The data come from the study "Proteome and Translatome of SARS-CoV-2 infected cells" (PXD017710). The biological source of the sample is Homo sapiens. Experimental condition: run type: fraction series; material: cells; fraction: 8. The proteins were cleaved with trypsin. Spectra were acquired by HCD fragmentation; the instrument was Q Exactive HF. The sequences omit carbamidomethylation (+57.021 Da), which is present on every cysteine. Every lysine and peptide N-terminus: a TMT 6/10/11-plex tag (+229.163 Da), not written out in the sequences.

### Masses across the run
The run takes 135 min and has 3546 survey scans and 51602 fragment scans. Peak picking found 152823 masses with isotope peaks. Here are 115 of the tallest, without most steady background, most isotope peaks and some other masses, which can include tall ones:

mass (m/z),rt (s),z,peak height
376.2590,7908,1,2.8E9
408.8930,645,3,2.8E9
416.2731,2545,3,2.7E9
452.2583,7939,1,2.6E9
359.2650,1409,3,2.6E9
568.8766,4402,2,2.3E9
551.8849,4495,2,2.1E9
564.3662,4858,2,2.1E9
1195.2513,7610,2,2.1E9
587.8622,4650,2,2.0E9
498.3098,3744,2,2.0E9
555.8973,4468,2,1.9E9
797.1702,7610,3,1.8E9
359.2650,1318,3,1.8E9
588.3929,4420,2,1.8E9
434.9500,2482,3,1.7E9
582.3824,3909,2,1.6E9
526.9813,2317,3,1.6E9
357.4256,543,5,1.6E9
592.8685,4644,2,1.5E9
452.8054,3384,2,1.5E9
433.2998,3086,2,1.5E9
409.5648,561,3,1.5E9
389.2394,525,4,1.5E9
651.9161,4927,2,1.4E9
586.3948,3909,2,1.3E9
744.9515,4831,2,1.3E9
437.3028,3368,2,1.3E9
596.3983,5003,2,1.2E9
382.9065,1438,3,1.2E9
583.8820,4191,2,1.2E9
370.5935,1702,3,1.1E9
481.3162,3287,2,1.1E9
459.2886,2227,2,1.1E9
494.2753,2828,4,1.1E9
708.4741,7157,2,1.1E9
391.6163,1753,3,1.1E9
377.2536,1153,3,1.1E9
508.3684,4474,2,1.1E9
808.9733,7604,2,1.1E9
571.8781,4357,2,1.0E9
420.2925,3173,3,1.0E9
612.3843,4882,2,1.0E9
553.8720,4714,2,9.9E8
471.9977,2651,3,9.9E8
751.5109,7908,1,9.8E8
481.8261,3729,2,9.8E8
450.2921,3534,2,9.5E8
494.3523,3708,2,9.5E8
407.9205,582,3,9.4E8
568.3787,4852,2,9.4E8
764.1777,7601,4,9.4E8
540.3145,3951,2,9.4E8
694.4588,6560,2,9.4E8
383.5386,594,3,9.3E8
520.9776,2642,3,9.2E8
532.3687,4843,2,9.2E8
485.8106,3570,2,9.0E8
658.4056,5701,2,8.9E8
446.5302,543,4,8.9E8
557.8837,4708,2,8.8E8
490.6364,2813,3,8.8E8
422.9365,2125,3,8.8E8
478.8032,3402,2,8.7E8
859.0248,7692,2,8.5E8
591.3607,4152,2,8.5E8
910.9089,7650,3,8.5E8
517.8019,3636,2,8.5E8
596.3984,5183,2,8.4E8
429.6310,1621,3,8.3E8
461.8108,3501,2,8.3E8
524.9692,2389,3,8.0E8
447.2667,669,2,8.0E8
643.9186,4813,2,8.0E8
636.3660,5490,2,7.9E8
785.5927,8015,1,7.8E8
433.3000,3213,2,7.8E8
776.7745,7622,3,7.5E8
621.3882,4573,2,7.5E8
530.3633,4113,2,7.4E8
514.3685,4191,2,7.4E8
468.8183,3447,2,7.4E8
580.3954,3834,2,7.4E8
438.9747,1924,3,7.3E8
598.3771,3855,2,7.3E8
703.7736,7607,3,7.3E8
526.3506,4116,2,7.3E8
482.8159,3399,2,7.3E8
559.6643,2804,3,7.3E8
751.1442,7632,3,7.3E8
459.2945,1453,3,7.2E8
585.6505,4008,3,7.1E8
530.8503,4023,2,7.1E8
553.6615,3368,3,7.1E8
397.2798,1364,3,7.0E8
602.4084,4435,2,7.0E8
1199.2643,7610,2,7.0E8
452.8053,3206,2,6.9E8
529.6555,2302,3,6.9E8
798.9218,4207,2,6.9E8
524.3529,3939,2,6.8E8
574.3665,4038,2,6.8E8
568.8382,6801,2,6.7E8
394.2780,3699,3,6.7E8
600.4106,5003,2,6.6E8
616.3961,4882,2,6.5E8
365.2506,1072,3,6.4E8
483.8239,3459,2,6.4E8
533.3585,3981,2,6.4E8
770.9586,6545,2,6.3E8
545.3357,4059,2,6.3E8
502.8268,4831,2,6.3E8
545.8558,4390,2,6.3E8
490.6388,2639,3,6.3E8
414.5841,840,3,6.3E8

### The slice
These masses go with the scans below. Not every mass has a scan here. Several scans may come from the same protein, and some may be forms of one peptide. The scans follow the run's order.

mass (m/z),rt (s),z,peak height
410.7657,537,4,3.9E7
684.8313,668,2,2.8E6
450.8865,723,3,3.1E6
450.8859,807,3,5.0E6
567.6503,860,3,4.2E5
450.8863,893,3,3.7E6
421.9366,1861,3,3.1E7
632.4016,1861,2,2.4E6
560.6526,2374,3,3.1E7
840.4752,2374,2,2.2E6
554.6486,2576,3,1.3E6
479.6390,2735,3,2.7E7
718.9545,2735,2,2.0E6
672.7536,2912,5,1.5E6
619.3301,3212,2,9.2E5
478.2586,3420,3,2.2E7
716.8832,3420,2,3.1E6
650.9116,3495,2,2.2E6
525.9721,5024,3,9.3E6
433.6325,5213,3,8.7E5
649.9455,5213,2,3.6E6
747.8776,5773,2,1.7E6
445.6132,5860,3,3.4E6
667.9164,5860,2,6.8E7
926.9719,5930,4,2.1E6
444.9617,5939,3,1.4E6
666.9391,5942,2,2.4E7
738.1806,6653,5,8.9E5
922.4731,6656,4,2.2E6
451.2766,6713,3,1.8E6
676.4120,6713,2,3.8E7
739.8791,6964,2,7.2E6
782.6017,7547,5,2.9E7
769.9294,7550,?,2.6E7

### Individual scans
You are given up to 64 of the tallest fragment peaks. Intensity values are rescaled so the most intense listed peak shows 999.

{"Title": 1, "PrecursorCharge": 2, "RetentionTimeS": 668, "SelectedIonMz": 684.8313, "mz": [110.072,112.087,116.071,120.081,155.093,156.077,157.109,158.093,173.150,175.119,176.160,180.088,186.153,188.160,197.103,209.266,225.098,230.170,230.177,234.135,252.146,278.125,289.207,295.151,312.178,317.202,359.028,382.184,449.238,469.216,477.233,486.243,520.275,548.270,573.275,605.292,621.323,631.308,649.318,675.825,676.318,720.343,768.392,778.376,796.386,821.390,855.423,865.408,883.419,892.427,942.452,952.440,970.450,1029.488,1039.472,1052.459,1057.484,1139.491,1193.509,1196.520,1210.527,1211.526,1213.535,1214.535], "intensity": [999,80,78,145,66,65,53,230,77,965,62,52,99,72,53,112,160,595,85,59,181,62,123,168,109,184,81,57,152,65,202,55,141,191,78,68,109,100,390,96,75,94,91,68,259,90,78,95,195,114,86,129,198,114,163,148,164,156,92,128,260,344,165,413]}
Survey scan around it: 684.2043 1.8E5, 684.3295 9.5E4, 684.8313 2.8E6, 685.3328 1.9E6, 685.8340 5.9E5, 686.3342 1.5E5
Peak assignments: y1 at 175.119, y2 at 312.178, y4 at 486.243, y5 at 573.275, y6 at 720.343, y7 at 821.390, y8 at 892.427, y9 at 1052.459, b1 at 317.202, b2 at 477.233, b3 at 548.270, b4 at 649.318, b5 at 796.386, b6 at 883.419, b7 at 970.450, b8 at 1057.484, y1-H2O at 157.109, y1-NH3 at 158.093, y2-NH3 at 295.151, y3-NH3 at 382.184, y4-NH3 at 469.216, b4-H2O at 631.308, b5-H2O at 778.376, b6-H2O at 865.408, b7-H2O at 952.440, b8-H2O at 1039.472, a1 at 289.207, a2 at 449.238, a3 at 520.275, a4 at 621.323, a5 at 768.392, a6 at 855.423, a7 at 942.452, a8 at 1029.488, prec-H2O 2+ at 675.825, prec-NH3 2+ at 676.318, SH-CO internal at 197.103, SH internal at 225.098, immonium H at 110.072, immonium R-NH3 at 112.087, immonium F at 120.081, tag ion at 230.170
Shortlist:
* SCATFSSSHR 99%

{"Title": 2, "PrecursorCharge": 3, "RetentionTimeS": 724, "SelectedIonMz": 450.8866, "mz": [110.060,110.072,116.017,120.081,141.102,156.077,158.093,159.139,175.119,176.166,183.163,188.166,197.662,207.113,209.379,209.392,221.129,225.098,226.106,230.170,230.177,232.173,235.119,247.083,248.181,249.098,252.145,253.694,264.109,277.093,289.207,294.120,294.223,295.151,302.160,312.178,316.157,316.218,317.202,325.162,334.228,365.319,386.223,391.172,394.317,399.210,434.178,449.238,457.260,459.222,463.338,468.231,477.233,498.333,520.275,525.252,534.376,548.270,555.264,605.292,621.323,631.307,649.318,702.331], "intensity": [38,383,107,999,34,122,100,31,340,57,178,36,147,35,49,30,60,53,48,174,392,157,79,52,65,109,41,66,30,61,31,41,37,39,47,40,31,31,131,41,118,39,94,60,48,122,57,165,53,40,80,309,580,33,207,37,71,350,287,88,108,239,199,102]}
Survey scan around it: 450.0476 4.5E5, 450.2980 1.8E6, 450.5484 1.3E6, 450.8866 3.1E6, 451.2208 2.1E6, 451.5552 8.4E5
Compared with scan 1, this peptide measures about 18.01 Da lighter. The peaks in common include scan 1's b1, b2, b3, b4, y1 and y2. Shifted by that mass: scan 1's y4 to 468.231, y5 to 555.264, y6 to 702.331.
Peak assignments: y1 at 175.119, y2 at 312.178, y3 at 399.210, y4 at 468.231, y5 at 555.264, y6 at 702.331, b1 at 317.202, b2 at 477.233, b3 at 548.270, b4 at 649.318, y1-NH3 at 158.093, y2-NH3 at 295.151, y4-NH3 2+ at 226.106, b2-H2O at 459.222, b4-H2O at 631.307, a1 at 289.207, a2 at 449.238, a3 at 520.275, a4 at 621.323, SH internal at 225.098, S(-18.01)SH internal at 294.120, immonium H at 110.072, immonium F at 120.081, tag ion at 230.170
Shortlist:
* SCATFSS(-18.01)SHR 85%

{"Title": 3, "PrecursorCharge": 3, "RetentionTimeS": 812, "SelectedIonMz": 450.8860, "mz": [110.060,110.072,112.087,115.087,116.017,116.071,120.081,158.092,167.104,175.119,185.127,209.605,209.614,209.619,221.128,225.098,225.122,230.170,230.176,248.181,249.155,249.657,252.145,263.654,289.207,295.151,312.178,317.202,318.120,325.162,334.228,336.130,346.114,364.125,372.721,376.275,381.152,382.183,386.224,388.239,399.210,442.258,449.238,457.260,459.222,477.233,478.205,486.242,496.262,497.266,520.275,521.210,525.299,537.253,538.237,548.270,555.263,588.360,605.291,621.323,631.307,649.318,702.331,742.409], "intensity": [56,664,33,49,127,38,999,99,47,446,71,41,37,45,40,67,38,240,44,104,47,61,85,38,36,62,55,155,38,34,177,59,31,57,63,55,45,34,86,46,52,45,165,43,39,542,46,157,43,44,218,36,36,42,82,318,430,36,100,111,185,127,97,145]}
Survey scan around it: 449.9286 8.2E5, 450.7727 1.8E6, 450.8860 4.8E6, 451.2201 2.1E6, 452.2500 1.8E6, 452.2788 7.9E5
The same precursor as scan 2. A modification may sit on another residue here, which would move the fragments between the two sites. The peaks in common include scan 2's b2, b3, b4, y1, y2, y3, y5 and y6.
Peak assignments: y1 at 175.119, y2 at 312.178, y3 at 399.210, y4 at 486.242, y5 at 555.263, y6 at 702.331, b1 at 317.202, b2 at 477.233, b3 at 548.270, b4 at 649.318, y1-NH3 at 158.092, y2-NH3 at 295.151, y3-NH3 at 382.183, y5-H2O at 537.253, y5-NH3 at 538.237, b2-H2O at 459.222, b4-H2O at 631.307, a1 at 289.207, a2 at 449.238, a3 at 520.275, a4 at 621.323, SH internal at 225.098, S(-18.01)SSH internal at 381.152, immonium H at 110.072, immonium R-NH3 at 112.087, immonium F at 120.081, tag ion at 230.170
Shortlist:
* SCATFS(-18.01)SSHR 90%

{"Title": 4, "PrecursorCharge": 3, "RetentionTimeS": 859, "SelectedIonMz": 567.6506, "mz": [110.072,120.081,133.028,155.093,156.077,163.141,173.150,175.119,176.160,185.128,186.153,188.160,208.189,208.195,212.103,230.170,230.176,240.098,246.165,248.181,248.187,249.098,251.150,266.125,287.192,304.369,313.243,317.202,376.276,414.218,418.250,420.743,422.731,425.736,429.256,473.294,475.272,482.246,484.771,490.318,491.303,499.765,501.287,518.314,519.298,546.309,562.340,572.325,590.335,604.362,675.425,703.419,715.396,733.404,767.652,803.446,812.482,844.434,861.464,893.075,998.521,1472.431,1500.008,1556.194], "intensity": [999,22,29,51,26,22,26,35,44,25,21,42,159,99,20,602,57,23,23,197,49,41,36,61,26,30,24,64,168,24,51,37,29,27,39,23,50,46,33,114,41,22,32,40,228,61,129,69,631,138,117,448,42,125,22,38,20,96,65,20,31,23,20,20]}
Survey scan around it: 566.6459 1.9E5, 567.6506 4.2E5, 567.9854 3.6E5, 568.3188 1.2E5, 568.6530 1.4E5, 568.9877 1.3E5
Peak assignments: y1 at 376.276, y2 at 490.318, y3 at 604.362, y4 at 733.404, y5 at 861.464, y6 at 998.521, y6 2+ at 499.765, b1 at 317.202, b2 at 418.250, b3 at 519.298, b4 at 590.335, b5 at 703.419, b6 2+ at 420.743, b7 2+ at 484.771, y2-NH3 at 473.294, y4-H2O at 715.396, y5-NH3 at 844.434, b3-H2O at 501.287, b4-H2O at 572.325, a3 at 491.303, a4 at 562.340, a5 at 675.425, AL internal at 185.128, LH internal at 251.150, HQ internal at 266.125, immonium H at 110.072, tag ion at 230.170
Shortlist:
* STTALHQENNK 99%

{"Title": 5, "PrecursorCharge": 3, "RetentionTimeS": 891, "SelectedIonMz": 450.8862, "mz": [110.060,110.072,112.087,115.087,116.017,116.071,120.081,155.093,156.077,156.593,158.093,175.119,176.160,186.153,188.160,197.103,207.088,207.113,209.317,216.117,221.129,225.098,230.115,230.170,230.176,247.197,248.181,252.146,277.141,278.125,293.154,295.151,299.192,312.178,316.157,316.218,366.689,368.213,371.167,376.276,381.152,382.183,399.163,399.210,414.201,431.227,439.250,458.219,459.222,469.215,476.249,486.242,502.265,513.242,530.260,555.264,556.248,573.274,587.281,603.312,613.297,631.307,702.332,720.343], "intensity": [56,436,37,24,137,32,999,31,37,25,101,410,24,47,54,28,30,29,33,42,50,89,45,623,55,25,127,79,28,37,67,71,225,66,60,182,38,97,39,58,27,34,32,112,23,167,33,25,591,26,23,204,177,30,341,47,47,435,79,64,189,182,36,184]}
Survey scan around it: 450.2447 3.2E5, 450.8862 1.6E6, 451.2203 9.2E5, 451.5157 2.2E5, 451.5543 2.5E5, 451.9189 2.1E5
Same precursor as scan 3. A modification may sit on another residue here, which would move the fragments between the two sites. The peaks in common include scan 3's y1, y2, y3 and y4.
Peak assignments: y1 at 175.119, y2 at 312.178, y2 2+ at 156.593, y3 at 399.210, y4 at 486.242, y5 at 573.274, y6 at 720.343, b1 at 299.192, b2 at 459.222, b3 at 530.260, b4 at 631.307, y1-NH3 at 158.093, y2-NH3 at 295.151, y3-NH3 at 382.183, y4-NH3 at 469.215, y5-H2O at 555.264, y5-NH3 at 556.248, y6-H2O at 702.332, b4-H2O at 613.297, a2 at 431.227, a3 at 502.265, a4 at 603.312, SH-CO internal at 197.103, SH-H2O internal at 207.088, SH internal at 225.098, SSSH internal at 399.163, immonium H at 110.072, immonium R-NH3 at 112.087, immonium F at 120.081, tag ion at 230.170
Shortlist:
* S(-18.01)CATFSSSHR 90%

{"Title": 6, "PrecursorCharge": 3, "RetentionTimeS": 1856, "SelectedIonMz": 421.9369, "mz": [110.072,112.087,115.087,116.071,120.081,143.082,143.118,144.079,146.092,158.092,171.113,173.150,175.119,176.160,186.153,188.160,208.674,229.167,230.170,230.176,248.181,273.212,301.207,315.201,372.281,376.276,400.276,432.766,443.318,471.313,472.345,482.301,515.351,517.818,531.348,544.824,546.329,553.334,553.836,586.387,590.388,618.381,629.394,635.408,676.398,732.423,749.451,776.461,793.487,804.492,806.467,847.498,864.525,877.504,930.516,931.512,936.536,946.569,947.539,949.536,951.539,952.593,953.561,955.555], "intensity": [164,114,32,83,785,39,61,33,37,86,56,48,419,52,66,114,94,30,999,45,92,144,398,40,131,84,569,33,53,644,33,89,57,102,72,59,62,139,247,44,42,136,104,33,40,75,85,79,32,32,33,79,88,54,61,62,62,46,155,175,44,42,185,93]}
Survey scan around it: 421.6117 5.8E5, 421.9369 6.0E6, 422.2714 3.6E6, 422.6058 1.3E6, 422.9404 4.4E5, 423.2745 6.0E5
Peak assignments: y1 at 175.119, y4 at 793.487, y5 at 864.525, y5 2+ at 432.766, y6 2+ at 482.301, b1 at 301.207, b2 at 400.276, b3 at 471.313, b4 at 618.381, b5 at 732.423, y1-NH3 at 158.092, y2-NH3 at 515.351, y3-NH3 at 629.394, y3-NH3 2+ at 315.201, y4-NH3 at 776.461, y5-NH3 at 847.498, y6-NH3 at 946.569, a1 at 273.212, a2 at 372.281, a3 at 443.318, a4 at 590.388, VA-CO internal at 143.118, VA internal at 171.113, immonium R-NH3 at 112.087, immonium F at 120.081, tag ion at 230.170
Shortlist:
* AVAFNKR 99%

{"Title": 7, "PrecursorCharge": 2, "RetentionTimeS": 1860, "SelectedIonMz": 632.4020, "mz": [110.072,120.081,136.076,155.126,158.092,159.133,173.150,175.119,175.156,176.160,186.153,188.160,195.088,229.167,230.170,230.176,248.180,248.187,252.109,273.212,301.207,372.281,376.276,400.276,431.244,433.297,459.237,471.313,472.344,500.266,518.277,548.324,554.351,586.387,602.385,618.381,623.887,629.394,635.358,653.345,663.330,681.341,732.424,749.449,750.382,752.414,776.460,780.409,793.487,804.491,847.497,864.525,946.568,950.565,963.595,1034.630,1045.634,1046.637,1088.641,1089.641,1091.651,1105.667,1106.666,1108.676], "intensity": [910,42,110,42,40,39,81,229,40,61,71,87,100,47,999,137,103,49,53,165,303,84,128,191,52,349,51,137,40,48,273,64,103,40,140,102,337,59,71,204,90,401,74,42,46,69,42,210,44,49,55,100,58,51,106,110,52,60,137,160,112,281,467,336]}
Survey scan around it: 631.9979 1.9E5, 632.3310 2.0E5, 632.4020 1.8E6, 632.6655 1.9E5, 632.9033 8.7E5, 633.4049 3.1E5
Same neutral mass as scan 6, in a different charge state and at about the same time. Shared peaks include scan 6's b1, b2, b3, b4, b5, y1, y4 and y5.
Peak assignments: y1 at 175.119, y4 at 793.487, y5 at 864.525, y6 at 963.595, b1 at 301.207, b2 at 400.276, b3 at 471.313, b4 at 618.381, b5 at 732.424, y1-NH3 at 158.092, y3-NH3 at 629.394, y4-NH3 at 776.460, y5-NH3 at 847.497, y6-NH3 at 946.568, a1 at 273.212, a2 at 372.281, prec-NH3 2+ at 623.887, immonium F at 120.081, tag ion at 230.170
Shortlist:
* AVAFNKR 99%

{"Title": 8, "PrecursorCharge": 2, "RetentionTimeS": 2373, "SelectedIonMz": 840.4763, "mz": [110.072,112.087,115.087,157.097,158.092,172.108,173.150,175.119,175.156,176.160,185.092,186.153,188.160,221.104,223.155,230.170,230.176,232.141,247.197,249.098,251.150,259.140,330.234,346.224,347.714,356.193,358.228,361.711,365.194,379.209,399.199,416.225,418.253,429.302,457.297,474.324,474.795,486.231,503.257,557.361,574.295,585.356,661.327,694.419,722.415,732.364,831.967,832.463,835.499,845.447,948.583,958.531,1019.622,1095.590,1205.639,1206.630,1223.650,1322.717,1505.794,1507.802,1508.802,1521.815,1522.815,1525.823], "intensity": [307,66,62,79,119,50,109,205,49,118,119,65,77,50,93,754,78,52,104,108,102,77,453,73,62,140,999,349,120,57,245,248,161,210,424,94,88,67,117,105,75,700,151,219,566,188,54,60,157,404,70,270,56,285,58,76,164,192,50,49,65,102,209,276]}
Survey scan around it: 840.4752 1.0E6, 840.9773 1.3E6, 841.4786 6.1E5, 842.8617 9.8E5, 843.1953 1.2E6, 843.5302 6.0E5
Peak assignments: y1 at 175.119, y2 at 232.141, y4 at 416.225, y5 at 503.257, y6 at 574.295, y7 at 661.327, y8 at 732.364, y9 at 845.447, y10 at 958.531, y11 at 1095.590, y12 at 1223.650, y13 at 1322.717, b1 at 358.228, b2 at 457.297, b3 at 585.356, b4 at 722.415, b5 at 835.499, b6 at 948.583, b7 at 1019.622, y1-NH3 at 158.092, y4-NH3 at 399.199, y5-NH3 at 486.231, y12-H2O at 1205.639, y12-NH3 at 1206.630, a1 at 330.234, a2 at 429.302, a3 at 557.361, a4 at 694.419, prec-NH3 2+ at 831.967, SP-CO internal at 157.097, SP internal at 185.092, HI-CO internal at 223.155, HI internal at 251.150, VQH internal at 365.194, QHI internal at 379.209, immonium H at 110.072, immonium R-NH3 at 112.087, tag ion at 230.170, prec-NH3 2+ isotope at 832.463
Shortlist:
* QVQHILASASPSGR 99%

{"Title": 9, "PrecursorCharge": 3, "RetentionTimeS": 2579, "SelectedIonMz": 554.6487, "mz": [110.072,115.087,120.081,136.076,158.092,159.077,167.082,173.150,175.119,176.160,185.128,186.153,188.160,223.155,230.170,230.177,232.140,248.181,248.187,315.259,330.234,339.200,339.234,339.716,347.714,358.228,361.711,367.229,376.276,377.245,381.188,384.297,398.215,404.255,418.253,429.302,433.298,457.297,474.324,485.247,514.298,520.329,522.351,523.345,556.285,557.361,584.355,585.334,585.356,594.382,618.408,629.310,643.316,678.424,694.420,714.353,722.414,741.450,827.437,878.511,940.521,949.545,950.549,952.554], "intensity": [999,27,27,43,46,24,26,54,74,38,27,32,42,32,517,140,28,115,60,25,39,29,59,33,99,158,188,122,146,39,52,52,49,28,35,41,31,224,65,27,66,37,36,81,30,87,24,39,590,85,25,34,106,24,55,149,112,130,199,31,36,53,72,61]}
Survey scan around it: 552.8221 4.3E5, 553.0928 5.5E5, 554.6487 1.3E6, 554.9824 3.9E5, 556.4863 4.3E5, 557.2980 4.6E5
Compared with scan 8, the neutral mass is about 18.01 Da lighter. Shared peaks include scan 8's b1, b2, b3, b4, y1 and y2. Shifted by that mass: that scan's y4 to 398.215, y5 to 485.247, y6 to 556.285, y7 to 643.316, y8 to 714.353.
Peak assignments: y1 at 175.119, y2 at 232.140, y4 at 398.215, y5 at 485.247, y6 at 556.285, y7 at 643.316, y8 at 714.353, y9 at 827.437, y10 at 940.521, b1 at 358.228, b2 at 457.297, b3 at 585.356, b4 at 722.414, b4 2+ at 361.711, b5 2+ at 418.253, y1-NH3 at 158.092, y4-NH3 at 381.188, a1 at 330.234, a2 at 429.302, a3 at 557.361, a4 at 694.420, AS internal at 159.077, PS(-18.01) internal at 167.082, LA internal at 185.128, immonium H at 110.072, tag ion at 230.170
Shortlist:
* QVQHILASASPS(-18.01)GR 85%

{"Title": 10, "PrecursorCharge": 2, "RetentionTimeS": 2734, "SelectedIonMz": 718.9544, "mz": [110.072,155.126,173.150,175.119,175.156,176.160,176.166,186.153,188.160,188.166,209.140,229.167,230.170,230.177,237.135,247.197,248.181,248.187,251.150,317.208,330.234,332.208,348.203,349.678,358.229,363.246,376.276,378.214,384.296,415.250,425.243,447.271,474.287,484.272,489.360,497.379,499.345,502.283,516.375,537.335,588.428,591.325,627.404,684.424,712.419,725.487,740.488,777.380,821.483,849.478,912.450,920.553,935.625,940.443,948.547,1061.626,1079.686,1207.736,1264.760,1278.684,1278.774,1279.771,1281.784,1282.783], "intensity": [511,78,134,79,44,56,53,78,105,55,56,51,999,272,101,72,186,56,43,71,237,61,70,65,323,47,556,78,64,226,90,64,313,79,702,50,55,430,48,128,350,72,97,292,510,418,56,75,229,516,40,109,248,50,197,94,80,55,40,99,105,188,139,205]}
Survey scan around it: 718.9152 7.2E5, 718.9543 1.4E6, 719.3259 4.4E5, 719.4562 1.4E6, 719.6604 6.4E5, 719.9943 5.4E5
Peak assignments: y1 at 376.276, y2 at 489.360, y3 at 588.428, y4 at 725.487, y4 2+ at 363.246, y6 at 935.625, y8 at 1079.686, b1 at 358.229, b2 at 415.250, b3 at 502.283, b5 at 712.419, b6 at 849.478, b6 2+ at 425.243, b7 at 948.547, b8 at 1061.626, b3-H2O at 484.272, a1 at 330.234, a3 at 474.287, a5 at 684.424, a6 at 821.483, a7 at 920.553, HV-CO internal at 209.140, HV internal at 237.135, IH internal at 251.150, PIH internal at 348.203, PIHV internal at 447.271, immonium H at 110.072, tag ion at 230.170
Shortlist:
* QGSPIHVLK 99%

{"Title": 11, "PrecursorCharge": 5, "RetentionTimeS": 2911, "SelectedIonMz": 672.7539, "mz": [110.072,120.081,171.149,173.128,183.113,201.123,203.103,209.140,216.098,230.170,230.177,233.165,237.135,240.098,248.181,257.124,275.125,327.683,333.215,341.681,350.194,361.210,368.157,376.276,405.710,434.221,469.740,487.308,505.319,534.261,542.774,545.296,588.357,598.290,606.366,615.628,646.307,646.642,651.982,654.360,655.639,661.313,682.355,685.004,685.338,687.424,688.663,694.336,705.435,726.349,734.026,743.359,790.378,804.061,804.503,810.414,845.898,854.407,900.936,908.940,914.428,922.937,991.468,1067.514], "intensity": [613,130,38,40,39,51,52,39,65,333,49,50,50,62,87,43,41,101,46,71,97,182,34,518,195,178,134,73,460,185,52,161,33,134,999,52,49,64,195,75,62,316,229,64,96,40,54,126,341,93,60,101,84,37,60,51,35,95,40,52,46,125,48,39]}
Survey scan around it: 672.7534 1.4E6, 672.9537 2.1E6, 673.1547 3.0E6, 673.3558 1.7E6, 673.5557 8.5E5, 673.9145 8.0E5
Peak assignments: y1 at 376.276, y2 at 505.319, y3 at 606.366, y4 at 705.435, y5 at 804.503, b1 at 361.210, b3 at 545.296, b4 at 682.355, b4 2+ at 341.681, b5 at 810.414, b5 2+ at 405.710, b6 2+ at 434.221, b7 2+ at 469.740, b8 at 1067.514, b8 2+ at 534.261, b9 2+ at 598.290, b11 2+ at 726.349, b12 2+ at 790.378, b13 2+ at 854.407, b14 2+ at 922.937, b14 3+ at 615.628, b15 2+ at 991.468, b15 3+ at 661.313, b16 3+ at 694.336, b17 3+ at 743.359, y2-H2O at 487.308, y3-H2O at 588.357, y4-H2O at 687.424, b13-NH3 2+ at 845.898, b14-NH3 2+ at 914.428, a1 at 333.215, a4 at 654.360, IS-CO internal at 173.128, IS-H2O internal at 183.113, IS internal at 201.123, HV-CO internal at 209.140, SQ internal at 216.098, HV internal at 237.135, QQ internal at 257.124, HH internal at 275.125, immonium H at 110.072, immonium F at 120.081, tag ion at 230.170
Shortlist:
* MPSHQGAEQQQQQHHVFISQVVTEK 99%

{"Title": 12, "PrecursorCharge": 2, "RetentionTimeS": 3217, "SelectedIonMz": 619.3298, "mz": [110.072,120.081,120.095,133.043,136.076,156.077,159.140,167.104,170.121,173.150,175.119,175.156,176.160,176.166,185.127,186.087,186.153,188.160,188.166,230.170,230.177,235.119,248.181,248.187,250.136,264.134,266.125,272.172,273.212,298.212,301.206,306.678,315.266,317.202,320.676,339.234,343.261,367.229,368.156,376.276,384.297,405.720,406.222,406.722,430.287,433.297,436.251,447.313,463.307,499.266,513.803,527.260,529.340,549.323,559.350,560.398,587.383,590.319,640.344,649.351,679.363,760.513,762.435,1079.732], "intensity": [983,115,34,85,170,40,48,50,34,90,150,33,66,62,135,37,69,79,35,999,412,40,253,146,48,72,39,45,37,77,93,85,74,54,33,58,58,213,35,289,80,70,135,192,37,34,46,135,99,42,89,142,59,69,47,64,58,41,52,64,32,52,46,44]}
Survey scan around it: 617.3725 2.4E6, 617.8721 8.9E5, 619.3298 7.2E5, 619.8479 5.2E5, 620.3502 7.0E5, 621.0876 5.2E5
Peak assignments: nothing assigned
Shortlist: none found

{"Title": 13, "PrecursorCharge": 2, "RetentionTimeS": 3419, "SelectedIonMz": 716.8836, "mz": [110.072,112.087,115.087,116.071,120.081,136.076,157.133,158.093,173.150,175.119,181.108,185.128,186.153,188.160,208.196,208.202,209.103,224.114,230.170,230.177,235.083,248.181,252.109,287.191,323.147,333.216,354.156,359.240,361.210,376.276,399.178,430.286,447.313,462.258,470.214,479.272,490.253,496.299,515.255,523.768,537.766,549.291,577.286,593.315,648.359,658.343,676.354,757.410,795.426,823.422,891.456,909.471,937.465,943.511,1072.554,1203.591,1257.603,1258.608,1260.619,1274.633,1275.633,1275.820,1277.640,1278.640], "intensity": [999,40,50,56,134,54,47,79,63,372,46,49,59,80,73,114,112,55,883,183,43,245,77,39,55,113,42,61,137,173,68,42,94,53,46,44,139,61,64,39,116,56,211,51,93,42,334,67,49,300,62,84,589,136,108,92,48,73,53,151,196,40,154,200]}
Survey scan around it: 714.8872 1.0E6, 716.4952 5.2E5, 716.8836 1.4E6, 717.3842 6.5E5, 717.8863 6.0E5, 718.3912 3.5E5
Peak assignments: y1 at 175.119, y3 at 359.240, y4 at 496.299, y6 at 757.410, y8 at 943.511, y9 at 1072.554, b1 at 361.210, b2 at 490.253, b3 at 577.286, b4 at 676.354, b5 at 823.422, b6 at 937.465, b7 2+ at 537.766, y1-NH3 at 158.093, y4-NH3 at 479.272, y5-NH3 at 593.315, b4-H2O at 658.343, a1 at 333.216, a2 at 462.258, a3 at 549.291, a4 at 648.359, a5 at 795.426, a6 at 909.471, AI-CO internal at 157.133, HA-CO internal at 181.108, AI internal at 185.128, HA internal at 209.103, NH-CO internal at 224.114, NH internal at 252.109, NHA internal at 323.147, FNH internal at 399.178, FNHA internal at 470.214, immonium H at 110.072, immonium R-NH3 at 112.087, immonium F at 120.081, tag ion at 230.170
Shortlist:
* MESVFNHAIR 99%

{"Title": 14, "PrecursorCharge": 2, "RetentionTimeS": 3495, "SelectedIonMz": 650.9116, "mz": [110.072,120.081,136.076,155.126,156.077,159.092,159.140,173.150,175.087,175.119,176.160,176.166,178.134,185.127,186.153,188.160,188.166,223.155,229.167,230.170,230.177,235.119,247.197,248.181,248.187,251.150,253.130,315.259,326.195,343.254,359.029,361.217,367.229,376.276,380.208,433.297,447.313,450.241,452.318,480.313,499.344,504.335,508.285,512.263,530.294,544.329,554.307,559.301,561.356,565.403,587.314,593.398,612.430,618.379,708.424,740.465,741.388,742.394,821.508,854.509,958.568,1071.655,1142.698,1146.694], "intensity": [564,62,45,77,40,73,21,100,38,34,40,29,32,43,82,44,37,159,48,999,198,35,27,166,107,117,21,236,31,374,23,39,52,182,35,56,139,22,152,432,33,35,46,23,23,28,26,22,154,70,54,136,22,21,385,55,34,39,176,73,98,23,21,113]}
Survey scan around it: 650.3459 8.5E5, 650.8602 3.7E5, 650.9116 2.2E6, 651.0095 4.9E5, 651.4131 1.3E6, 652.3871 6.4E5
Peak assignments: y1 at 376.276, y2 at 447.313, y3 at 561.356, y4 at 708.424, y5 at 821.508, y6 at 958.568, b1 at 343.254, b2 at 480.313, b3 at 593.398, b4 at 740.465, b5 at 854.509, y3-NH3 at 544.329, a1 at 315.259, a2 at 452.318, a3 at 565.403, HI-CO internal at 223.155, HI internal at 251.150, HIFN internal at 512.263, immonium H at 110.072, immonium F at 120.081, tag ion at 230.170
Shortlist:
* LHIFNAK 99%

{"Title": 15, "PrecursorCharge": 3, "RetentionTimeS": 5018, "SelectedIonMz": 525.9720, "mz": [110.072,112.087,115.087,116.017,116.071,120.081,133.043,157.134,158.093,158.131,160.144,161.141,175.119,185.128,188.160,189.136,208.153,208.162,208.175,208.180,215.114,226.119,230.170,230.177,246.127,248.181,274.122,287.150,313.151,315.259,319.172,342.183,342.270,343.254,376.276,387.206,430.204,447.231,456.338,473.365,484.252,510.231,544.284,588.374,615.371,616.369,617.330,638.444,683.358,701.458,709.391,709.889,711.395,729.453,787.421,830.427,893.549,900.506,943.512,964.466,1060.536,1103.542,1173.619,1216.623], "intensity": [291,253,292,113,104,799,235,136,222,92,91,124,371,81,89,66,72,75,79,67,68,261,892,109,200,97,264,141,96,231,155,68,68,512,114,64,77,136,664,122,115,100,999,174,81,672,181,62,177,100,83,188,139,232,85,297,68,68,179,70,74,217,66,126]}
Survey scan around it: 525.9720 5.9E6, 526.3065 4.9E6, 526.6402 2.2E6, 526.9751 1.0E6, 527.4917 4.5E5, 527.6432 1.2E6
Peak assignments: y1 at 175.119, y3 at 319.172, y4 at 447.231, y5 at 544.284, y10 2+ at 617.330, b1 at 343.254, b2 at 456.338, b3 at 616.369, b4 at 729.453, y1-NH3 at 158.093, y2-NH3 at 215.114, y4-NH3 at 430.204, y6-NH3 at 683.358, y6-NH3 2+ at 342.183, y7-NH3 at 830.427, y8-NH3 at 943.512, y9-NH3 at 1103.542, y10-NH3 at 1216.623, a1 at 315.259, a3 at 588.374, a4 at 701.458, PQ internal at 226.119, LC-CO internal at 246.127, LC internal at 274.122, PQS internal at 313.151, LCL internal at 387.206, immonium R-NH3 at 112.087, immonium F at 120.081, immonium C(cam) at 133.043, tag ion at 230.170
Shortlist:
* ILCLFRPQSGR 99%

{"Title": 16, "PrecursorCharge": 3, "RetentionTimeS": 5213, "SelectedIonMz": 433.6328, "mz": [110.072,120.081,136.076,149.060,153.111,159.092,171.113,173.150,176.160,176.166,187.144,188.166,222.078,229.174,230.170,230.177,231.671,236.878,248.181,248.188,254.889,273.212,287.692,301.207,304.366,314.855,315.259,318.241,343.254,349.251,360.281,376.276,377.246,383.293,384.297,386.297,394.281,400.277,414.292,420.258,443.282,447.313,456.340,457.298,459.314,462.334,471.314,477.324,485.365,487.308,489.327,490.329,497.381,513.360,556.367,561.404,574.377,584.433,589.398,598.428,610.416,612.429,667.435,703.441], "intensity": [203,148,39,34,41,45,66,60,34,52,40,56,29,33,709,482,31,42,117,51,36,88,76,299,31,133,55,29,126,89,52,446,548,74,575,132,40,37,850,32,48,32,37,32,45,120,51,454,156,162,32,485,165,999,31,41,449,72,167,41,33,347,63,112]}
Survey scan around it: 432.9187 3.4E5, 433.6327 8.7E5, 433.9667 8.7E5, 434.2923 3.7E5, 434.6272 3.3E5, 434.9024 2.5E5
Peak assignments: y1 at 376.276, y2 at 477.324, y3 at 574.377, y3 2+ at 287.692, b1 at 301.207, b2 at 414.292, b3 at 513.360, b4 at 612.429, y2-H2O at 459.314, y3-H2O at 556.367, a1 at 273.212, a2 at 386.297, a3 at 485.365, a4 at 584.433, tag ion at 230.170
Shortlist:
* ALVVLPTK 99%

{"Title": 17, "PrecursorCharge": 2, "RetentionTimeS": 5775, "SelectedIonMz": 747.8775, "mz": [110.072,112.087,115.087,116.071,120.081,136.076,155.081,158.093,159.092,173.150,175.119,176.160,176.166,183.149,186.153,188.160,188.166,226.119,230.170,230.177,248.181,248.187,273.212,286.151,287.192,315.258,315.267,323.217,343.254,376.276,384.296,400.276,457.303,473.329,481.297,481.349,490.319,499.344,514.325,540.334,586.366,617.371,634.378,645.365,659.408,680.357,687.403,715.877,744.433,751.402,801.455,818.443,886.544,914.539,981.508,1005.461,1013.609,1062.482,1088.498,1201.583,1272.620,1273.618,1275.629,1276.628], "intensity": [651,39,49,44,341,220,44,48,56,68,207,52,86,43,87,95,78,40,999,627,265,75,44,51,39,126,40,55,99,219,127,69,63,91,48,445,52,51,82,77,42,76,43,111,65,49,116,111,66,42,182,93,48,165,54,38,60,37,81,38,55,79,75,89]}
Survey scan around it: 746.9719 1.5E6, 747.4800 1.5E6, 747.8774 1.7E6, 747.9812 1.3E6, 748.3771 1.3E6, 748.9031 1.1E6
Peak assignments: y1 at 175.119, y7 at 1005.461, b1 at 343.254, b4 at 751.402, y1-NH3 at 158.093, y2-NH3 at 286.151, y8-CH4SO at 1088.498, b3-CH4SO at 540.334, b4-CH4SO at 687.403, b5-CH4SO at 818.443, b6-CH4SO at 981.508, a1 at 315.258, prec-CH4SO 2+ at 715.877, immonium R-NH3 at 112.087, immonium F at 120.081, immonium Y at 136.076, tag ion at 230.170
Shortlist:
* LM(+15.99)NFMYFQR 98%

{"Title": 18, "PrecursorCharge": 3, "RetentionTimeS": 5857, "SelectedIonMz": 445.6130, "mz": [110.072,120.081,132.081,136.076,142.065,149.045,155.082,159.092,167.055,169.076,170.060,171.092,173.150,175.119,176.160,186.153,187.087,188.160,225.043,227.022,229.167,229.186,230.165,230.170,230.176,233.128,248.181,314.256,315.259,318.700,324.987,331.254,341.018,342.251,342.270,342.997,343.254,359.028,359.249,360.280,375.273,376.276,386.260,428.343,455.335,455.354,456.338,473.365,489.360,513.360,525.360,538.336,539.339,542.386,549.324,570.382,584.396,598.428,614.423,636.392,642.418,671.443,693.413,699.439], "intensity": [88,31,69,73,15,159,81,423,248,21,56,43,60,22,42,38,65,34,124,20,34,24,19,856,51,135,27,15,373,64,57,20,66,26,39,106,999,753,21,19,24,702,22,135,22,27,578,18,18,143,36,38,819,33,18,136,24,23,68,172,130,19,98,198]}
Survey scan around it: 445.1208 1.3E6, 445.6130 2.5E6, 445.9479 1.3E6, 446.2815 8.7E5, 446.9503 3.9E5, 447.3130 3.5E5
Peak assignments: y1 at 376.276, y2 at 539.339, y3 at 636.392, y3 2+ at 318.700, y4 at 693.413, b1 at 343.254, b2 at 456.338, b3 at 642.418, b4 at 699.439, y1-NH3 at 359.249, a1 at 315.259, a2 at 428.343, a3 at 614.423, a4 at 671.443, GP internal at 155.082, immonium Y at 136.076, immonium W at 159.092, tag ion at 230.170
Shortlist:
* LIWGPYK 99%

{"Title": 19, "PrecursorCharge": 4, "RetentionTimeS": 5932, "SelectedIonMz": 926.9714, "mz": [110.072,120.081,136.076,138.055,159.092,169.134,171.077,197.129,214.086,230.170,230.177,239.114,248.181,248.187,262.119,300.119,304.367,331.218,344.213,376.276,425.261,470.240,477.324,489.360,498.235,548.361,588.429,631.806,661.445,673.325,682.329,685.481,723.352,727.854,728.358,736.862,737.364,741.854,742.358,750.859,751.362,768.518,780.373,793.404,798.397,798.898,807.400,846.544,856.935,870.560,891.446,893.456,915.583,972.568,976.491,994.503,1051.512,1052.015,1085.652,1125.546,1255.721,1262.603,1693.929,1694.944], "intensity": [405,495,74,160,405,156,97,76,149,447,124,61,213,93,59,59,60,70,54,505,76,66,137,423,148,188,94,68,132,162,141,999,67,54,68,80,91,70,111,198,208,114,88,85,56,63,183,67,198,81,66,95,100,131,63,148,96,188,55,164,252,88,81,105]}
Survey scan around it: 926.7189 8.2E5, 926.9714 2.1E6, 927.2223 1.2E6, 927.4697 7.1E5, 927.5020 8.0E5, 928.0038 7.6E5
Peak assignments: y1 at 376.276, y2 at 489.360, y3 at 588.429, y4 at 685.481, b1 at 344.213, b4 at 723.352, b5 at 780.373, b6 at 893.456, b7 at 994.503, b8 at 1125.546, b9 at 1262.603, b9 2+ at 631.806, b10 2+ at 682.329, b11 2+ at 750.859, b12 2+ at 807.400, b13 2+ at 856.935, b17 2+ at 1051.512, y5-CH4SO at 768.518, y6-CH4SO at 915.583, b7-H2O at 976.491, b10-H2O 2+ at 673.325, b11-H2O 2+ at 741.854, b12-H2O 2+ at 798.397, b14-H2O 2+ at 891.446, PV-CO internal at 169.134, PV internal at 197.129, HT internal at 239.114, NF internal at 262.119, immonium H at 110.072, immonium F at 120.081, immonium Y at 136.076, tag ion at 230.170, b11-H2O 2+ isotope at 742.358, b11 2+ isotope at 751.362, b12-H2O 2+ isotope at 798.898, b17 2+ isotope at 1052.015
Shortlist:
* NYSEGLTMHTHIVSTSNFSETSAFM(+15.99)PVLK selected as M+2 98%

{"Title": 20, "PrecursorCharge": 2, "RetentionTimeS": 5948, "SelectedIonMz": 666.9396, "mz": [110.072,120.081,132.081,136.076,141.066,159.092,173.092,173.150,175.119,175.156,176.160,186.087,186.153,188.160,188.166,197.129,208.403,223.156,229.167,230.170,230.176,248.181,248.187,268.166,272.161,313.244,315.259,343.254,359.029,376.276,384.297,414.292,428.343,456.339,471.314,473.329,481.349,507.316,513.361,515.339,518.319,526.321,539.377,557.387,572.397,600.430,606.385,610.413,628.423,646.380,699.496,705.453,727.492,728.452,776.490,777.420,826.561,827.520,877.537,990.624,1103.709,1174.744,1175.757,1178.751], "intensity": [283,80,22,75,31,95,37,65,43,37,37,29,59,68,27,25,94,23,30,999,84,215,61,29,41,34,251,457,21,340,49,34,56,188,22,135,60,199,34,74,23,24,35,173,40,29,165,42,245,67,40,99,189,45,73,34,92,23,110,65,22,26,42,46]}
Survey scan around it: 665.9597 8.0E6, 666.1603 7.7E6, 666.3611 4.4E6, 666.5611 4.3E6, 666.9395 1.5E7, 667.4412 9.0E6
Peak assignments: y1 at 376.276, y2 at 507.316, y3 at 606.385, y4 at 705.453, y5 at 776.490, y6 at 877.537, y7 at 990.624, b1 at 343.254, b2 at 456.339, b3 at 557.387, b4 at 628.423, b5 at 727.492, b6 at 826.561, b3-H2O at 539.377, b4-H2O at 610.413, a1 at 315.259, a2 at 428.343, a4 at 600.430, a5 at 699.496, TA internal at 173.092, TAV internal at 272.161, tag ion at 230.170
Shortlist:
* LITAVVMK 99%

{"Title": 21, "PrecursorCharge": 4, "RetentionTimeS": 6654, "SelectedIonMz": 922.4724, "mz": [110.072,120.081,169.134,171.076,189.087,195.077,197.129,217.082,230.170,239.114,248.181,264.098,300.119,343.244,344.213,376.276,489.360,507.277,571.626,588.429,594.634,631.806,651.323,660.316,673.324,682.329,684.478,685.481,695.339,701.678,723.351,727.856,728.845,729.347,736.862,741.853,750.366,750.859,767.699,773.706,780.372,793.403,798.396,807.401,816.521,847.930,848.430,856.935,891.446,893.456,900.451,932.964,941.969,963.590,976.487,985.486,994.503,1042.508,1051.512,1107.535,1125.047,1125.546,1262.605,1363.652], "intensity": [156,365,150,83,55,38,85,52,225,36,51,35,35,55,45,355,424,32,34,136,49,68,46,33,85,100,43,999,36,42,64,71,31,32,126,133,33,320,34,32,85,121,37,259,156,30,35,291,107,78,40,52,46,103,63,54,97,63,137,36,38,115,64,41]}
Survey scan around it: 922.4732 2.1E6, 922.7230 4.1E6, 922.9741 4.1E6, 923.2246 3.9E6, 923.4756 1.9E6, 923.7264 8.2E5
Peak assignments: y1 at 376.276, y2 at 489.360, y3 at 588.429, y4 at 685.481, y4 2+ at 343.244, y5 at 816.521, y6 at 963.590, b1 at 344.213, b2 at 507.277, b4 at 723.351, b5 at 780.372, b6 at 893.456, b7 at 994.503, b8 at 1125.546, b9 at 1262.605, b9 2+ at 631.806, b10 at 1363.652, b10 2+ at 682.329, b11 2+ at 750.859, b12 2+ at 807.401, b13 2+ at 856.935, b13 3+ at 571.626, b14 2+ at 900.451, b17 2+ at 1051.512, b18 2+ at 1125.047, b18 3+ at 750.366, b7-H2O at 976.487, b8-H2O at 1107.535, b10-H2O 2+ at 673.324, b11-H2O 2+ at 741.853, b12-H2O 2+ at 798.396, b13-H2O 2+ at 847.930, b14-H2O 2+ at 891.446, b15-H2O 2+ at 941.969, b16-H2O 2+ at 985.486, b17-H2O 2+ at 1042.508, PV-CO internal at 169.134, ST-H2O internal at 171.076, ST internal at 189.087, PV internal at 197.129, SE internal at 217.082, HT internal at 239.114, immonium H at 110.072, immonium F at 120.081, tag ion at 230.170, b13-H2O 2+ isotope at 848.430
Shortlist:
* NYSEGLTMHTHIVSTSNFSETSAFMPVLK 99%

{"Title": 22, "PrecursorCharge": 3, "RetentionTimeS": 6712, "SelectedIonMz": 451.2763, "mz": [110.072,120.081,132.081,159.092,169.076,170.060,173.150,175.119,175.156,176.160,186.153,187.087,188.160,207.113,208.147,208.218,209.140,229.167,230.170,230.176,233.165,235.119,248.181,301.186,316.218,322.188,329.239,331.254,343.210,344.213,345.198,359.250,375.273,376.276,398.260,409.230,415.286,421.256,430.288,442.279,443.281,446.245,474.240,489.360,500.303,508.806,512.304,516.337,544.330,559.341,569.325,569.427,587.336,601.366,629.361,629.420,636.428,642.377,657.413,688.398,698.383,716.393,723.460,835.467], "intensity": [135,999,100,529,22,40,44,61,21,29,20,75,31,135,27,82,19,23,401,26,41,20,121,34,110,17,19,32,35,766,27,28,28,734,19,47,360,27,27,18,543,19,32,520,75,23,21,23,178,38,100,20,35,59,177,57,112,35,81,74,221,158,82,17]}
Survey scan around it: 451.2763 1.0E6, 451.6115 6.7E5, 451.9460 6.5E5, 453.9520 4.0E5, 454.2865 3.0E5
Peak assignments: y1 at 376.276, y2 at 489.360, y3 at 636.428, y4 at 723.460, b1 at 344.213, b2 at 443.281, b3 at 629.361, b4 at 716.393, y1-NH3 at 359.250, b4-H2O at 698.383, a1 at 316.218, a2 at 415.286, a3 at 601.366, a4 at 688.398, immonium F at 120.081, immonium W at 159.092, tag ion at 230.170
Shortlist:
* NVWSFLK 99%

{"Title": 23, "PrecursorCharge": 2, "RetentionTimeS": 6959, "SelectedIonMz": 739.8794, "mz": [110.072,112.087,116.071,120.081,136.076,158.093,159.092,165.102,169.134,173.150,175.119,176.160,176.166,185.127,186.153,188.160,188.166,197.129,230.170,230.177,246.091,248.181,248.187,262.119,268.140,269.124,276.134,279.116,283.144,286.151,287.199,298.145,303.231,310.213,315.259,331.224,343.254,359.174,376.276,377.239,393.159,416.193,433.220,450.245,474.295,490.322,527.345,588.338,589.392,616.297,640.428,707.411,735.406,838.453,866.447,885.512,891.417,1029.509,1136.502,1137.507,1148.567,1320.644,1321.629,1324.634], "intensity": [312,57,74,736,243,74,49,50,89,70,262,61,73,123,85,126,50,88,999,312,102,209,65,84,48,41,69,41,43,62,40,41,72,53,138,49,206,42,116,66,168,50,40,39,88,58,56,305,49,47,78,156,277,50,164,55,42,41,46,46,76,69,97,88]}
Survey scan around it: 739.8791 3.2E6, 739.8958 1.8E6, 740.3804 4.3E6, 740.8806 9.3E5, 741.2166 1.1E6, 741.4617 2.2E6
Compared with scan 17, this peptide measures about 16.00 Da lighter. Recurring here: scan 17's b1 and y1. Shifted by that mass: that scan's b4 to 735.406.
Peak assignments: y1 at 175.119, y3 at 450.245, y6 at 891.417, y8 at 1136.502, b1 at 343.254, b2 at 474.295, b3 at 588.338, b4 at 735.406, b5 at 866.447, b6 at 1029.509, y1-NH3 at 158.093, y2-NH3 at 286.151, y3-NH3 at 433.220, a1 at 315.259, a4 at 707.411, a5 at 838.453, MNF internal at 393.159, immonium R-NH3 at 112.087, immonium F at 120.081, immonium Y at 136.076, tag ion at 230.170, y8 isotope at 1137.507
Shortlist:
* LMNFMYFQR 99%

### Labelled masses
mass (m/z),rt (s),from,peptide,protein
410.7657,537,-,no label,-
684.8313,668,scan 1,SCATFSSSHR,SEC31A
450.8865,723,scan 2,SCATFSS(-18.01)SHR,SEC31A
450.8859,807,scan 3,SCATFS(-18.01)SSHR,SEC31A
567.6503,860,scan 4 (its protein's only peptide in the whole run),STTALHQENNK,FILIP1L (rests on one peptide)
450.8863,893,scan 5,S(-18.01)CATFSSSHR,SEC31A
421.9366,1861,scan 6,AVAFNKR,DNPH1
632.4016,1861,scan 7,AVAFNKR,DNPH1
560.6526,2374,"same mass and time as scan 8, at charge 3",QVQHILASASPSGR,SEC31A
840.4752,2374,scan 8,QVQHILASASPSGR,SEC31A
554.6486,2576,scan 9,QVQHILASASPS(-18.01)GR,SEC31A
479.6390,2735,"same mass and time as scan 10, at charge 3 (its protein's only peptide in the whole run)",QGSPIHVLK,AAMP (rests on one peptide)
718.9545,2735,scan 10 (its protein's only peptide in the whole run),QGSPIHVLK,AAMP (rests on one peptide)
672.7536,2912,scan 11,MPSHQGAEQQQQQHHVFISQVVTEK,SEC31A
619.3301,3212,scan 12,no label,-
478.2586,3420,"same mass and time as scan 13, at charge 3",MESVFNHAIR,CYFIP1
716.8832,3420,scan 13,MESVFNHAIR,CYFIP1
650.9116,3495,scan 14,LHIFNAK,PHF6
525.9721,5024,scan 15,ILCLFRPQSGR,DNPH1
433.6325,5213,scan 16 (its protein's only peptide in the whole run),ALVVLPTK,DDX51 (rests on one peptide)
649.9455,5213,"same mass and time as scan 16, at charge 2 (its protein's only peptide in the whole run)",ALVVLPTK,DDX51 (rests on one peptide)
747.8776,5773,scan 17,LM(+15.99)NFMYFQR,CYFIP1
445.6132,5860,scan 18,LIWGPYK,SEC31A
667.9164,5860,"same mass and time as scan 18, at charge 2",LIWGPYK,SEC31A
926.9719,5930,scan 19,NYSEGLTMHTHIVSTSNFSETSAFM(+15.99)PVLK selected as M+2,SEC31A
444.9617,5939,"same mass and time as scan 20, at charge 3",LITAVVMK,SEC31A
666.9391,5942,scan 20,LITAVVMK,SEC31A
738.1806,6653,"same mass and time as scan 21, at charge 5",NYSEGLTMHTHIVSTSNFSETSAFMPVLK,SEC31A
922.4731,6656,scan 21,NYSEGLTMHTHIVSTSNFSETSAFMPVLK,SEC31A
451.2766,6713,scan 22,NVWSFLK,SEC31A
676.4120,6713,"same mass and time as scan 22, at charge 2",NVWSFLK,SEC31A
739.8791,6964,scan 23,LMNFMYFQR,CYFIP1
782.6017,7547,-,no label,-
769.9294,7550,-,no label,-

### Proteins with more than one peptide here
- Scans 1, 2, 3, 5, 8, 9, 11, 18, 19, 20, 21 and 22: 7 peptides of Protein transport protein Sec31A (SEC31A, O94979). These scans cover residues 59-68, 72-78, 179-192, 412-436, 472-478, 628-635 and 1181-1209 of its 1220 residues.
- Scans 6, 7 and 15: 2 peptides of 5-hydroxymethyl-dUMP N-hydrolase (DNPH1, O43598). These scans cover residues 108-125 of its 174 residues.
- Scans 13, 17 and 23: 2 peptides of Cytoplasmic FMR1-interacting protein 1 (CYFIP1, Q7L576). These scans cover residues 122-130 and 468-477 of its 1253 residues.